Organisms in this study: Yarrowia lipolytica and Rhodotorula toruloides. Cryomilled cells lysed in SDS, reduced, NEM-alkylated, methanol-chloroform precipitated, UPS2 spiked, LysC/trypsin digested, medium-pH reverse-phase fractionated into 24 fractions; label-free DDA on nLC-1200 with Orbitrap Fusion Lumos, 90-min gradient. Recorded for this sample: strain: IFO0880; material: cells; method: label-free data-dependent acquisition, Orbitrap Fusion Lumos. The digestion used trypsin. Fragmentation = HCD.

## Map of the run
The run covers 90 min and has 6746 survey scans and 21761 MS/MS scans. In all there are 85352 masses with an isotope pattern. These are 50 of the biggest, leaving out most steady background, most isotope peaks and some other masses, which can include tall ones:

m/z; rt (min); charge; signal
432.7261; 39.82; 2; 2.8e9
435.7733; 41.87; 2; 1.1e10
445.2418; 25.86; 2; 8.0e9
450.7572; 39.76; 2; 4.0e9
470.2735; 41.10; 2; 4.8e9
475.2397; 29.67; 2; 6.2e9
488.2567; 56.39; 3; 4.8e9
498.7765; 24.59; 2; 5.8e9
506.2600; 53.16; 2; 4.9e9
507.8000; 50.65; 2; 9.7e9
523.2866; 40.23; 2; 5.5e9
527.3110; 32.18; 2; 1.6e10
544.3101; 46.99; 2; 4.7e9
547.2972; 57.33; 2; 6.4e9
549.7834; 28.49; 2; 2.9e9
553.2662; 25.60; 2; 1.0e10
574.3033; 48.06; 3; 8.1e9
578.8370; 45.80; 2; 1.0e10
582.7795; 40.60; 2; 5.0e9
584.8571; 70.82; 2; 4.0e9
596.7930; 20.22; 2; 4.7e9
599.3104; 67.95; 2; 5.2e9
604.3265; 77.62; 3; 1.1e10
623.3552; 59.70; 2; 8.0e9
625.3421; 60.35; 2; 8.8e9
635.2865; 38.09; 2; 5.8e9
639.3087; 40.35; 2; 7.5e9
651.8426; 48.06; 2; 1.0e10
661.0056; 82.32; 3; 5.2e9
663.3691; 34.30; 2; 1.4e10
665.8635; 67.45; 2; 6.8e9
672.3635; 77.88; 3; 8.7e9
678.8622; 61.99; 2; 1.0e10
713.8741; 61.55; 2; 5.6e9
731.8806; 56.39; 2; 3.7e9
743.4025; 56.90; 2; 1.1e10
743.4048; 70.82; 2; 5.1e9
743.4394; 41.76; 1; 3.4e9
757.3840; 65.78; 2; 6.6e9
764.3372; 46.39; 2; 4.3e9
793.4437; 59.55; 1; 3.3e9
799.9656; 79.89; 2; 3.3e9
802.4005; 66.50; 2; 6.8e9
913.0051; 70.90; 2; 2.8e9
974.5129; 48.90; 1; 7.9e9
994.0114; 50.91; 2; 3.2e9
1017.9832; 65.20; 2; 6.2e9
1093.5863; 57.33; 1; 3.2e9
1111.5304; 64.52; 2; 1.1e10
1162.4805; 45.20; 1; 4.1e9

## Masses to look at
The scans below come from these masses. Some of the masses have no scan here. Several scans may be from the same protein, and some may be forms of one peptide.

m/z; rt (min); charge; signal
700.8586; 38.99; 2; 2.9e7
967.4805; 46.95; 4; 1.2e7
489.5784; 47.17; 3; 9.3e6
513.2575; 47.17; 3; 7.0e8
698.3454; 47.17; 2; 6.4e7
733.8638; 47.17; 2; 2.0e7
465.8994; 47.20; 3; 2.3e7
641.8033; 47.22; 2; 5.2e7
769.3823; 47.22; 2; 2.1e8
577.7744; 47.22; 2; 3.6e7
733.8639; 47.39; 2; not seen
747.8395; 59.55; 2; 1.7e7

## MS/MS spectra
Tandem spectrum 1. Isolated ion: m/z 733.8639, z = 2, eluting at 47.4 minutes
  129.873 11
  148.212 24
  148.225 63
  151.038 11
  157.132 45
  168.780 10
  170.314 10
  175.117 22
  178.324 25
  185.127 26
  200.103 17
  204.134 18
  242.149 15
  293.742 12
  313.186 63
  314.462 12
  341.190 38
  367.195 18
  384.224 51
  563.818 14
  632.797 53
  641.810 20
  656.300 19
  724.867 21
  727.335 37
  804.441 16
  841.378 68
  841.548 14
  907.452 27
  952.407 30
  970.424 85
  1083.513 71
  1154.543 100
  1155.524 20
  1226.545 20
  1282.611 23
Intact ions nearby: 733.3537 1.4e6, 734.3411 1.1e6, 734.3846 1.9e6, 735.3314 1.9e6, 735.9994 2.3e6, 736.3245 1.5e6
Candidate sequences:
* ALQALENAAEDHGK, probability 99%
Protein: CCT-beta (AAT19DRAFT_8410, A0A2T0AH70)
Peak labels: {"a2": 157.132, "b2": 185.127, "int. QA": 200.103, "y2": 204.134, "int. LQ": 242.149, "b3": 313.186, "y3": 341.190, "b4-NH3": 367.195, "b4": 384.224, "y12-H2O++": 632.797, "y12++": 641.810, "y6": 656.300, "y7": 727.335, "y8": 841.378, "y9-H2O": 952.407, "y9": 970.424, "y10": 1083.513, "y11": 1154.543, "y12": 1282.611}

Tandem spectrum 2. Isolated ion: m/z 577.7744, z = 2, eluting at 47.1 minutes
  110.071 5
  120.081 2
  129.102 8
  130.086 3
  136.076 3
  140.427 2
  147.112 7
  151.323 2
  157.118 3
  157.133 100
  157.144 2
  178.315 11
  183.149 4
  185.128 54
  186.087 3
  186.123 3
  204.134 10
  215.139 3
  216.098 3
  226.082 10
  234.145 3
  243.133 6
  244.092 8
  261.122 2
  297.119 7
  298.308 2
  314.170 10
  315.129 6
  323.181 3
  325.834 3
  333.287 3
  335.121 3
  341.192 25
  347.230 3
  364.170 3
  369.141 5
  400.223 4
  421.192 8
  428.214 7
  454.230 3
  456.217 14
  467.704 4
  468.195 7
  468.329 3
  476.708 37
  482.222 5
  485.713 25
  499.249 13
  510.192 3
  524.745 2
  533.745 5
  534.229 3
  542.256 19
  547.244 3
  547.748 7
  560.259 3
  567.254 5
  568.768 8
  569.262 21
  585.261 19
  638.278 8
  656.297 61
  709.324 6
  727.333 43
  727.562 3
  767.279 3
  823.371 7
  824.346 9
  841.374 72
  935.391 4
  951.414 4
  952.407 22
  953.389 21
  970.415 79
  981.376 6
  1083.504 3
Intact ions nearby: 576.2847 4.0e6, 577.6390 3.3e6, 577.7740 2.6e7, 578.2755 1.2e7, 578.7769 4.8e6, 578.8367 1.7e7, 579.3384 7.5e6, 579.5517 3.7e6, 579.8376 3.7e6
Against scan 1, the neutral mass is about 312.18 Da lighter. Shared peaks include scan 1's b2, y2, y3, y6, y7, y8, y9 and y10. Shifted by that mass, divided by the ion's charge: that scan's y12++ to 485.713 (y9++ here).
Candidate sequences:
* ALENAAEDHGK, probability 99%
Protein: CCT-beta (AAT19DRAFT_8410, A0A2T0AH70)
Peak labels: {"imm(H)": 110.071, "y1-H2O": 129.102, "y1-NH3": 130.086, "y1": 147.112, "a2": 157.133, "b2": 185.128, "int. NA": 186.087, "y2-H2O": 186.123, "y2": 204.134, "int. LE-CO": 215.139, "int. EN-CO": 216.098, "int. EN-H2O": 226.082, "int. LE": 243.133, "int. EN": 244.092, "int. ENA-H2O": 297.119, "b3": 314.170, "int. ENA": 315.129, "y3-H2O": 323.181, "y3": 341.192, "y7++": 364.170, "y8++": 421.192, "b4": 428.214, "y4": 456.217, "y9-H2O++": 476.708, "b5-NH3": 482.222, "y9++": 485.713, "b5": 499.249, "y10-NH3++": 533.745, "y10++": 542.256, "y5-H2O": 567.254, "precursor-H2O++": 568.768, "precursor-NH3++": 569.262, "y5": 585.261, "y6": 656.297, "y7-H2O": 709.324, "y7": 727.333, "y8-H2O": 823.371, "y8-NH3": 824.346, "y8": 841.374, "b9": 951.414, "y9-H2O": 952.407, "y9-NH3": 953.389, "y9": 970.415, "y10": 1083.504}

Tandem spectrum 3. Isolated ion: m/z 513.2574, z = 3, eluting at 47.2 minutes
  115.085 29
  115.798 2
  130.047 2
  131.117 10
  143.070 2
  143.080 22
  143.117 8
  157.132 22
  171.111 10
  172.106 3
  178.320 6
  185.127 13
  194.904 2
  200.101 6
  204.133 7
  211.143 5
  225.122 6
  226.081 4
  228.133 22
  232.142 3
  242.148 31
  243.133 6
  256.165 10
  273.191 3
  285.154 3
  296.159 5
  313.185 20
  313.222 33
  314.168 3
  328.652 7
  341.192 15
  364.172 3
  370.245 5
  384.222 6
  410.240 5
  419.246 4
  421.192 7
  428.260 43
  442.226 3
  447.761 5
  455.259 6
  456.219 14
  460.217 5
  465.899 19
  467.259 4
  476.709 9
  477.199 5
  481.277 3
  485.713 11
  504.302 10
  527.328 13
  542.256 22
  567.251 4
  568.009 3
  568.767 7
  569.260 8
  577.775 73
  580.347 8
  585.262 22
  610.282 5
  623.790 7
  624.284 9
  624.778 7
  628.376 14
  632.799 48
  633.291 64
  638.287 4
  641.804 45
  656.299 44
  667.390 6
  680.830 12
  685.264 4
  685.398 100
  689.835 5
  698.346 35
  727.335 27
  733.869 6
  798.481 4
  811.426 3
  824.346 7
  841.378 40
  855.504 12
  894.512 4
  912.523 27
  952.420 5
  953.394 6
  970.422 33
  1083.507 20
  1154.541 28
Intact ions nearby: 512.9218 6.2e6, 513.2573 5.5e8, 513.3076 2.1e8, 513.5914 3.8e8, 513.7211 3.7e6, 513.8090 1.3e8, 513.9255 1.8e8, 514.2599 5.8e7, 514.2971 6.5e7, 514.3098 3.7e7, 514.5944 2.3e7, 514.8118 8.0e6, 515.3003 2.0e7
Compared with scan 1, the neutral mass is about 71.04 Da heavier. Shared peaks include that scan's y3, y6, y7, y8, y9, y10, y11 and y12++. Moved by the same mass: that scan's b2 to 256.165 (b3 here), b3 to 384.222 (b4 here), b4 to 455.259 (b5 here).
Candidate sequences:
* AALQALENAAEDHGK, probability 99%
Protein: CCT-beta (AAT19DRAFT_8410, A0A2T0AH70)
Peak labels: {"a2": 115.085, "b2": 143.080, "int. AL-CO": 157.132, "int. QA-CO": 172.106, "int. AL": 185.127, "int. QA": 200.101, "y2": 204.133, "int. LE-H2O": 225.122, "int. LQ": 242.148, "int. LE": 243.133, "b3": 256.165, "int. ALE-H2O": 296.159, "int. ALQ": 313.185, "int. ALE": 314.168, "y6++": 328.652, "y3": 341.192, "y7++": 364.172, "b4": 384.222, "y8++": 421.192, "int. QALE": 442.226, "b5": 455.259, "y4": 456.219, "y13+++": 465.899, "y9-H2O++": 476.709, "y9-NH3++": 477.199, "y9++": 485.713, "y10++": 542.256, "y5-H2O": 567.251, "y11-H2O++": 568.767, "y11-NH3++": 569.260, "y11++": 577.775, "y5": 585.262, "y12-H2O++": 632.799, "y12-NH3++": 633.291, "y6-H2O": 638.287, "y12++": 641.804, "y6": 656.299, "y13-NH3++": 689.835, "y13++": 698.346, "y7": 727.335, "y14++": 733.869, "b8": 811.426, "y8-NH3": 824.346, "y8": 841.378, "y9-NH3": 953.394, "y9": 970.422, "y10": 1083.507, "y11": 1154.541}

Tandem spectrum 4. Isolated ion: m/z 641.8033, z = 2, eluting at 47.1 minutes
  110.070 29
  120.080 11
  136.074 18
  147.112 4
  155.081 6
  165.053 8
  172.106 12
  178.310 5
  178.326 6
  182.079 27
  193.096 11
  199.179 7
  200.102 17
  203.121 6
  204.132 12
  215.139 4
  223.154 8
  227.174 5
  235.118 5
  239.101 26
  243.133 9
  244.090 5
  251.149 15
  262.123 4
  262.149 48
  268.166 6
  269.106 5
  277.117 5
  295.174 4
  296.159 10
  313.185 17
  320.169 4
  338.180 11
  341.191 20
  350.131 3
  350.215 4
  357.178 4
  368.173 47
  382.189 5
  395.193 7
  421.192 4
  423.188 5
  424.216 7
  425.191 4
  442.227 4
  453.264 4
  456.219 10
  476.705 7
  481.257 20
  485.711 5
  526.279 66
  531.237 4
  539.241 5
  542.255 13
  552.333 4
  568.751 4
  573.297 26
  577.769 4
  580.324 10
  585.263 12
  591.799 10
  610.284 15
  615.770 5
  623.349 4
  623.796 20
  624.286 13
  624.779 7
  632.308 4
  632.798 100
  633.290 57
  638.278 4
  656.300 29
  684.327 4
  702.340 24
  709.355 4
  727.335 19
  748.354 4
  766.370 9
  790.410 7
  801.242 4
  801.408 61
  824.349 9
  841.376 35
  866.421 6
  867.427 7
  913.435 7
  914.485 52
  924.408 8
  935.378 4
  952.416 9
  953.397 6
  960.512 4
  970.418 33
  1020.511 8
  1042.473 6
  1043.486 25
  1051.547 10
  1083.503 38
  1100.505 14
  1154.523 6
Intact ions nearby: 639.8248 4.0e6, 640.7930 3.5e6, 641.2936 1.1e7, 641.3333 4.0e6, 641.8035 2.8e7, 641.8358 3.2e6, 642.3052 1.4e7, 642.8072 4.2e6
Relative to scan 2, the neutral mass is about 128.06 Da heavier. The two peak together, so the shorter may have broken off the longer in the ion source. Shared peaks include that scan's y6, y7, y8, y8++, y9, y9++, y10 and y10++. Shifted by that mass: that scan's b2 to 313.185 (b3 here), b3 to 442.227 (b4 here).
Candidate sequences:
* QALENAAEDHGK, probability 99%
Protein: CCT-beta (AAT19DRAFT_8410, A0A2T0AH70)
Peak labels: {"imm(H)": 110.070, "y1": 147.112, "a2": 172.106, "b2": 200.102, "y2": 204.132, "int. LE-CO": 215.139, "int. LE": 243.133, "int. EN": 244.090, "b3-H2O": 295.174, "b3-NH3": 296.159, "b3": 313.185, "y3": 341.191, "int. LEN": 357.178, "y8++": 421.192, "b4-H2O": 424.216, "b4": 442.227, "y4": 456.219, "y9-H2O++": 476.705, "y9++": 485.711, "b10-H2O++": 531.237, "b5-NH3": 539.241, "y10++": 542.255, "b11++": 568.751, "y11++": 577.769, "y5": 585.263, "b6-NH3": 610.284, "precursor-H2O++": 632.798, "precursor-NH3++": 633.290, "y6-H2O": 638.278, "y6": 656.300, "y7": 727.335, "y8-NH3": 824.349, "y8": 841.376, "b9-H2O": 924.408, "y9-H2O": 952.416, "y9-NH3": 953.397, "y9": 970.418, "y10": 1083.503, "y11": 1154.523}

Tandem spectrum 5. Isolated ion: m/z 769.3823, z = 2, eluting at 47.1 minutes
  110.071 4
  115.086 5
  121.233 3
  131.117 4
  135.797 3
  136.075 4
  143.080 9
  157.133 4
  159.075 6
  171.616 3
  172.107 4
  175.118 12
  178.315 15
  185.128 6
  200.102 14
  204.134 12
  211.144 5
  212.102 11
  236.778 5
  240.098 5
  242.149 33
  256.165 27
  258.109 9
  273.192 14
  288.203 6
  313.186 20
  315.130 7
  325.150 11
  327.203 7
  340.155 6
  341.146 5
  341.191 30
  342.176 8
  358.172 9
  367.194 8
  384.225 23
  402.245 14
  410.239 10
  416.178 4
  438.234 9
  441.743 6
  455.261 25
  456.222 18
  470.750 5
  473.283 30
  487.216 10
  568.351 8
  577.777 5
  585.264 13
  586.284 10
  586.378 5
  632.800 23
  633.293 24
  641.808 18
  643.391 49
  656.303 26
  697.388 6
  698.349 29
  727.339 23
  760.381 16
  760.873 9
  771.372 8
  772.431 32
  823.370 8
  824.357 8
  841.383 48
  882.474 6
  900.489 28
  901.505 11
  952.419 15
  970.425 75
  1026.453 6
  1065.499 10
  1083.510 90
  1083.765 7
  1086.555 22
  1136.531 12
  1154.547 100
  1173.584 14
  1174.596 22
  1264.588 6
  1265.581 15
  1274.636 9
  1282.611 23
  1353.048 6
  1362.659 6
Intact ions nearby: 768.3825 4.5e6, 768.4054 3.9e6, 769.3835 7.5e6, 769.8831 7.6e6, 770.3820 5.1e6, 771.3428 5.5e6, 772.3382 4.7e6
The same neutral mass as scan 3, at another charge and at about the same time. The peaks in common include scan 3's y7, y8, y9, y10, y11, y11++, y12++ and y13++.
Candidate sequences:
* AALQALENAAEDHGK, probability 99%
Protein: CCT-beta (AAT19DRAFT_8410, A0A2T0AH70)
Peak labels: {"imm(H)": 110.071, "a2": 115.086, "b2": 143.080, "int. AL-CO": 157.133, "int. QA-CO": 172.107, "int. AL": 185.128, "int. QA": 200.102, "y2": 204.134, "int. LQ": 242.149, "b3": 256.165, "int. ALQ": 313.186, "int. ENA": 315.130, "y3": 341.191, "b4-NH3": 367.194, "b4": 384.225, "b5-NH3": 438.234, "b5": 455.261, "y4": 456.222, "b6": 568.351, "y11++": 577.777, "y5": 585.264, "y12-H2O++": 632.800, "y12-NH3++": 633.293, "y12++": 641.808, "y6": 656.303, "b7": 697.388, "y13++": 698.349, "y7": 727.339, "precursor-H2O++": 760.381, "precursor-NH3++": 760.873, "y8-H2O": 823.370, "y8-NH3": 824.357, "y8": 841.383, "b9": 882.474, "y9-H2O": 952.419, "y9": 970.425, "y10-H2O": 1065.499, "y10": 1083.510, "y11-H2O": 1136.531, "y11": 1154.547, "y12-H2O": 1264.588, "y12-NH3": 1265.581, "y12": 1282.611}

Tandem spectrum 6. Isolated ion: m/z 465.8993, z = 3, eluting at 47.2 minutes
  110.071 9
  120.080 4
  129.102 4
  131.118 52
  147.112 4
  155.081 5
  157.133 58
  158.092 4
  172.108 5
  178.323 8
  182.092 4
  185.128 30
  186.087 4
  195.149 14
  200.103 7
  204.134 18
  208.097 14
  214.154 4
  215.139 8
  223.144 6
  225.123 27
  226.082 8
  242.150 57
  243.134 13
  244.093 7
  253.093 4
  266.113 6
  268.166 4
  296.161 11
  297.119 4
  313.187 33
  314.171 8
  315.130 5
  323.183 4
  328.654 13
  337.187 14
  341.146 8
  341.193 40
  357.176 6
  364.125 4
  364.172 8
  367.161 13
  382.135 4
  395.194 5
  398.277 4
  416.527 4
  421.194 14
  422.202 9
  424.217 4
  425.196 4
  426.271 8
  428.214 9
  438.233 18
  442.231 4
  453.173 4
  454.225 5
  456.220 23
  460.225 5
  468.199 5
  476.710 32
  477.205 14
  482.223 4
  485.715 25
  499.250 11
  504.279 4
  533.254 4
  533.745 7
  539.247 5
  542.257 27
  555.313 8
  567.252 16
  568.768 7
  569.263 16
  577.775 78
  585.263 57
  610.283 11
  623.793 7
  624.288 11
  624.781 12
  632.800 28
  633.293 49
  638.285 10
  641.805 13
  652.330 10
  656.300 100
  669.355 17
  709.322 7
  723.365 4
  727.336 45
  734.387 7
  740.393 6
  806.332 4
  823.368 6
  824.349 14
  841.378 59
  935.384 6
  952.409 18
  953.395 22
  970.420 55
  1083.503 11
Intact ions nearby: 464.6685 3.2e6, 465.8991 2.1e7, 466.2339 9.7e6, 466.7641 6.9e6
Compared with scan 1, this peptide measures about 71.04 Da lighter. Shared peaks include that scan's y2, y3, y6, y7, y8, y9, y10 and y12++. Moved by the same mass: that scan's b3 to 242.150 (b2 here), b4 to 313.187 (b3 here).
Candidate sequences:
* LQALENAAEDHGK, probability 99%
Protein: CCT-beta (AAT19DRAFT_8410, A0A2T0AH70)
Peak labels: {"imm(H)": 110.071, "y1-H2O": 129.102, "y1": 147.112, "int. AL-CO": 157.133, "int. NA-CO": 158.092, "int. QA-CO": 172.108, "int. AL": 185.128, "int. NA": 186.087, "int. QA": 200.103, "y2": 204.134, "a2": 214.154, "int. LE-CO": 215.139, "b2-NH3": 225.123, "int. EN-H2O": 226.082, "b2": 242.150, "int. LE": 243.134, "int. EN": 244.093, "int. DH": 253.093, "b3-NH3": 296.161, "int. ENA-H2O": 297.119, "b3": 313.187, "int. ALE": 314.171, "int. ENA": 315.130, "y3-H2O": 323.183, "y6++": 328.654, "y3": 341.193, "int. LEN": 357.176, "int. EDH-H2O": 364.125, "y7++": 364.172, "int. EDH": 382.135, "a4": 398.277, "y8++": 421.194, "b4": 426.271, "int. ALEN": 428.214, "int. QALE": 442.231, "int. AEDH": 453.173, "y4": 456.220, "precursor-NH3+++": 460.225, "y9-H2O++": 476.710, "y9-NH3++": 477.205, "y9++": 485.715, "y10-H2O++": 533.254, "y10-NH3++": 533.745, "y10++": 542.257, "b5": 555.313, "y5-H2O": 567.252, "y11-H2O++": 568.768, "y11-NH3++": 569.263, "y11++": 577.775, "y5": 585.263, "y12-H2O++": 632.800, "y12-NH3++": 633.293, "y6-H2O": 638.285, "y12++": 641.805, "b6-NH3": 652.330, "y6": 656.300, "b6": 669.355, "y7-H2O": 709.322, "b7-NH3": 723.365, "y7": 727.336, "b7": 740.393, "y8-H2O": 823.368, "y8-NH3": 824.349, "y8": 841.378, "y9-H2O": 952.409, "y9-NH3": 953.395, "y9": 970.420, "y10": 1083.503}

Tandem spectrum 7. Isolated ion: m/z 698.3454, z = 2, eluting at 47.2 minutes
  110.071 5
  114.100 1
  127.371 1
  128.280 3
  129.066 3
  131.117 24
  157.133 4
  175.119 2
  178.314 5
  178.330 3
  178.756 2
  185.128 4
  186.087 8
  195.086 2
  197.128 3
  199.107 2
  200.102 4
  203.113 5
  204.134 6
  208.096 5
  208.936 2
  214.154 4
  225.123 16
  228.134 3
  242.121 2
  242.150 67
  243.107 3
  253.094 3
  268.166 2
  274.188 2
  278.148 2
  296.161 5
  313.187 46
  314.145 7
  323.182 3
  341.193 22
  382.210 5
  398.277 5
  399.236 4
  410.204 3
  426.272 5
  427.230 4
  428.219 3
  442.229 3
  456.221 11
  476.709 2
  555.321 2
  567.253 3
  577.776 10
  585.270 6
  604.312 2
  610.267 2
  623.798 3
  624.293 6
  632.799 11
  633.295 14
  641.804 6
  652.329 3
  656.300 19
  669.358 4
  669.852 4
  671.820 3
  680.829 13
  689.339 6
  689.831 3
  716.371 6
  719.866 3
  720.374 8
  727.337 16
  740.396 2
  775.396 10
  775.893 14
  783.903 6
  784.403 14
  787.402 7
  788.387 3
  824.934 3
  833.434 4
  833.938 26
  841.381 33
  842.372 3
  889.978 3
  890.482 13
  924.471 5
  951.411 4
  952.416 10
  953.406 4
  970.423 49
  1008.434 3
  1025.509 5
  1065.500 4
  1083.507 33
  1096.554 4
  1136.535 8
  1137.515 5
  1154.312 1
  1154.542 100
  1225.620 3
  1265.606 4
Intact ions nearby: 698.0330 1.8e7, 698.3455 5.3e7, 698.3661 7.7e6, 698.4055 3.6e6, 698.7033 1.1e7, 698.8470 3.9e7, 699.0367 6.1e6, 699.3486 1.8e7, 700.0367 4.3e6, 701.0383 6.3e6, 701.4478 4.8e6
Same neutral mass as scan 6, at another charge and at about the same time. Shared peaks include that scan's y4, y6, y7, y8, y9, y10, y11++ and y12++.
Candidate sequences:
* LQALENAAEDHGK, probability 99%
Protein: CCT-beta (AAT19DRAFT_8410, A0A2T0AH70)
Peak labels: {"imm(H)": 110.071, "int. AL-CO": 157.133, "int. AL": 185.128, "int. NA": 186.087, "int. HG": 195.086, "int. QA": 200.102, "y2": 204.134, "a2": 214.154, "b2-NH3": 225.123, "b2": 242.150, "int. DH": 253.094, "b3-NH3": 296.161, "b3": 313.187, "y3-H2O": 323.182, "y3": 341.193, "a4": 398.277, "b4": 426.272, "int. QALE": 442.229, "y4": 456.221, "y9-H2O++": 476.709, "y5-H2O": 567.253, "y11++": 577.776, "y12-H2O++": 632.799, "y12-NH3++": 633.295, "y12++": 641.804, "b6-NH3": 652.329, "y6": 656.300, "b6": 669.358, "precursor-H2O++": 689.339, "precursor-NH3++": 689.831, "y7": 727.337, "b7": 740.396, "y8": 841.381, "y9-H2O": 952.416, "y9": 970.423, "y10-H2O": 1065.500, "y10": 1083.507, "y11-H2O": 1136.535, "y11-NH3": 1137.515, "y11": 1154.542}

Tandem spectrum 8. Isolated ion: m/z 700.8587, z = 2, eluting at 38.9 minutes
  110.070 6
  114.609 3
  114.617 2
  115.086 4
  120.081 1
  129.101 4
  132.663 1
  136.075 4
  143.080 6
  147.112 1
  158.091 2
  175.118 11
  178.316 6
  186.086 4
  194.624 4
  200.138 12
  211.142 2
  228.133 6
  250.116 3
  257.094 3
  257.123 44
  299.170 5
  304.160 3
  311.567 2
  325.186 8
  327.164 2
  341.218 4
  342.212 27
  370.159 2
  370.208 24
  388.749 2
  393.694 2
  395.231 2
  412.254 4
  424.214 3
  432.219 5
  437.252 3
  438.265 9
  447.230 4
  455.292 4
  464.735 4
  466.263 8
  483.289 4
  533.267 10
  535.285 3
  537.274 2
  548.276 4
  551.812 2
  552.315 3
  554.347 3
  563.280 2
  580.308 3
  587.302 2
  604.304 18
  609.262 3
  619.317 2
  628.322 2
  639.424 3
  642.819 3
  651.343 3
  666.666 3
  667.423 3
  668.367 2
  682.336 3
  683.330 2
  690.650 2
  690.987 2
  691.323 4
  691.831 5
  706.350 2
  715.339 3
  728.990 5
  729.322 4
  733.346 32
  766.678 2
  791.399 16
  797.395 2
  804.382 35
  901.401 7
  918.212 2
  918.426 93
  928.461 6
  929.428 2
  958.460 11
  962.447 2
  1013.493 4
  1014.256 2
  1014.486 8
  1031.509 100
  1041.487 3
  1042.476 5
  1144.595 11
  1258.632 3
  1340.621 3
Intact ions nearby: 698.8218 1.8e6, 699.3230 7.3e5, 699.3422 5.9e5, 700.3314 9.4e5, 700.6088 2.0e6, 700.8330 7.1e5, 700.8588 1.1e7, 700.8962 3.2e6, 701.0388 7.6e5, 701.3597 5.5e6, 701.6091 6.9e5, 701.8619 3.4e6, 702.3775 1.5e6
Candidate sequences:
* AANILNAEATQER, probability 99%
Protein: CCT-beta (AAT19DRAFT_8410, A0A2T0AH70)
Peak labels: {"a2": 115.086, "b2": 143.080, "y1-NH3": 158.091, "y1": 175.118, "int. AN": 186.086, "int. NI-CO": 200.138, "int. NI": 228.133, "b3": 257.123, "int. ANI": 299.170, "y2": 304.160, "int. NIL": 341.218, "a4": 342.212, "b4": 370.208, "y7-H2O++": 393.694, "int. ANIL": 412.254, "y3": 432.219, "b5-NH3": 466.263, "b5": 483.289, "y4": 533.267, "b6-NH3": 580.308, "y5": 604.304, "b7-NH3": 651.343, "b7": 668.367, "y6-H2O": 715.339, "y6": 733.346, "y7": 804.382, "y8-NH3": 901.401, "y8": 918.426, "y9-H2O": 1013.493, "y9-NH3": 1014.486, "y9": 1031.509, "y10": 1144.595, "y11": 1258.632}

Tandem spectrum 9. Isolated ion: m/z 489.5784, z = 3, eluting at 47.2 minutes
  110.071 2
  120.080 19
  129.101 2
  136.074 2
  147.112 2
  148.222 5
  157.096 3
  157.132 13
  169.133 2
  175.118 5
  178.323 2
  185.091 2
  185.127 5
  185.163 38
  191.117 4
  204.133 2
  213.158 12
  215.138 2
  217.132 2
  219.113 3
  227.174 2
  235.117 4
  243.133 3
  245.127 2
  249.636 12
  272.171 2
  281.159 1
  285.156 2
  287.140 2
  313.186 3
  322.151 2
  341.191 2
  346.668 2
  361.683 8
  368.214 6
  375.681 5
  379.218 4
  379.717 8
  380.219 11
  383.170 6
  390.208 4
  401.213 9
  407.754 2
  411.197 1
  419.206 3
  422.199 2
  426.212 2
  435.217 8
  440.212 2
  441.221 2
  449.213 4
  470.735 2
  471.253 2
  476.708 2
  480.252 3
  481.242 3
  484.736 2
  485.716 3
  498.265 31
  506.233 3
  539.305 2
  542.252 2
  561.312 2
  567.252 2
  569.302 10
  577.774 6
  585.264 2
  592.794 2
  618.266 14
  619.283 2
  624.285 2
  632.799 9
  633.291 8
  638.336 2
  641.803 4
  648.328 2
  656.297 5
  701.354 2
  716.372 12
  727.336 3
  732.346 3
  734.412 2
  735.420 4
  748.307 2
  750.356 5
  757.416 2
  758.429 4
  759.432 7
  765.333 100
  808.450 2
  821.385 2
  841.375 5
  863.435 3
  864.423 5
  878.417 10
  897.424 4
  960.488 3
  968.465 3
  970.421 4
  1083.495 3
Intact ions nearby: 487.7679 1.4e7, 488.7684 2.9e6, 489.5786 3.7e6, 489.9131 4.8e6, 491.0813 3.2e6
The same neutral mass as scan 1, at another charge and at about the same time. Shared peaks include scan 1's y2, y3, y6, y7, y8, y9, y10 and y12++.
Candidate sequences:
* ALQALENAAEDHGK, probability 99%
Protein: CCT-beta (AAT19DRAFT_8410, A0A2T0AH70)
Peak labels: {"imm(H)": 110.071, "y1-H2O": 129.101, "y1": 147.112, "a2": 157.132, "b2": 185.127, "y2": 204.133, "b3": 313.186, "y3": 341.191, "y9-H2O++": 476.708, "y9++": 485.716, "y10++": 542.252, "y5-H2O": 567.252, "y11++": 577.774, "y5": 585.264, "y12-H2O++": 632.799, "y12-NH3++": 633.291, "y12++": 641.803, "y6": 656.297, "y7": 727.336, "y8": 841.375, "y9": 970.421, "y10": 1083.495}

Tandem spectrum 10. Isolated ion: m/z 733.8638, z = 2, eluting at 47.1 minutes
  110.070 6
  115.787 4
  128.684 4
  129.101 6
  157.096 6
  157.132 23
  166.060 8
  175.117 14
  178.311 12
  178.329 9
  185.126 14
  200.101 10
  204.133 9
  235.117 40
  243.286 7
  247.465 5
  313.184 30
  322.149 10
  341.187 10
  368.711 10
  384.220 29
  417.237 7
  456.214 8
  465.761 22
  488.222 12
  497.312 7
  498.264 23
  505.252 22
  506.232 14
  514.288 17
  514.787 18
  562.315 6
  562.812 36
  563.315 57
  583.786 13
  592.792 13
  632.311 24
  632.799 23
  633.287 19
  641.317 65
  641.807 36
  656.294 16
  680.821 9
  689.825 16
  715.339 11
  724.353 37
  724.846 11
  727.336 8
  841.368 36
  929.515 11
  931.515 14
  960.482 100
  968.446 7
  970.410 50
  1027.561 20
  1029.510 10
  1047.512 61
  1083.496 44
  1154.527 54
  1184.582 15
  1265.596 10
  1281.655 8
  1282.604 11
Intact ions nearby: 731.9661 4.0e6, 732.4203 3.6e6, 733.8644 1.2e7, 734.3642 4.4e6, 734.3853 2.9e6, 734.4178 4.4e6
Same precursor as scan 1 and at about the same time. The peaks in common include scan 1's y6, y7, y8, y9, y10, y11, y12 and y12++.
Candidate sequences:
* ALQALENAAEDHGK, probability 99%
Protein: CCT-beta (AAT19DRAFT_8410, A0A2T0AH70)
Peak labels: {"imm(H)": 110.070, "y1-H2O": 129.101, "a2": 157.132, "b2": 185.126, "y2": 204.133, "b3": 313.184, "y3": 341.187, "b4": 384.220, "y4": 456.214, "b5": 497.312, "b12++": 632.311, "y12-H2O++": 632.799, "y12-NH3++": 633.287, "y12++": 641.807, "y6": 656.294, "y13-NH3++": 689.825, "precursor-H2O++": 724.846, "y7": 727.336, "y8": 841.368, "y9": 970.410, "y10": 1083.496, "y11": 1154.527, "y12-NH3": 1265.596, "y12": 1282.604}

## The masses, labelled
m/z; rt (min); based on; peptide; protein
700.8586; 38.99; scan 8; AANILNAEATQER; CCT-beta (A0A2T0AH70)
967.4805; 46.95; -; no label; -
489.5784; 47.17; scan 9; ALQALENAAEDHGK; CCT-beta (A0A2T0AH70)
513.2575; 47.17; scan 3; AALQALENAAEDHGK; CCT-beta (A0A2T0AH70)
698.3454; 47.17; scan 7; LQALENAAEDHGK; CCT-beta (A0A2T0AH70)
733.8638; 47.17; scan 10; ALQALENAAEDHGK; CCT-beta (A0A2T0AH70)
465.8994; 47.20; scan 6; LQALENAAEDHGK; CCT-beta (A0A2T0AH70)
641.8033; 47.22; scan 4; QALENAAEDHGK; CCT-beta (A0A2T0AH70)
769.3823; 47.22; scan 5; AALQALENAAEDHGK; CCT-beta (A0A2T0AH70)
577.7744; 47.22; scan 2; ALENAAEDHGK; CCT-beta (A0A2T0AH70)
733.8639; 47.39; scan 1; ALQALENAAEDHGK; CCT-beta (A0A2T0AH70)
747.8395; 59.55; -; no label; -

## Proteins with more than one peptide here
- Scans 1, 2, 3, 4, 5, 6, 7, 8, 9 and 10: 6 peptides of CCT-beta (AAT19DRAFT_8410, A0A2T0AH70). These scans cover residues 2-14 and 130-144 of its 525 residues.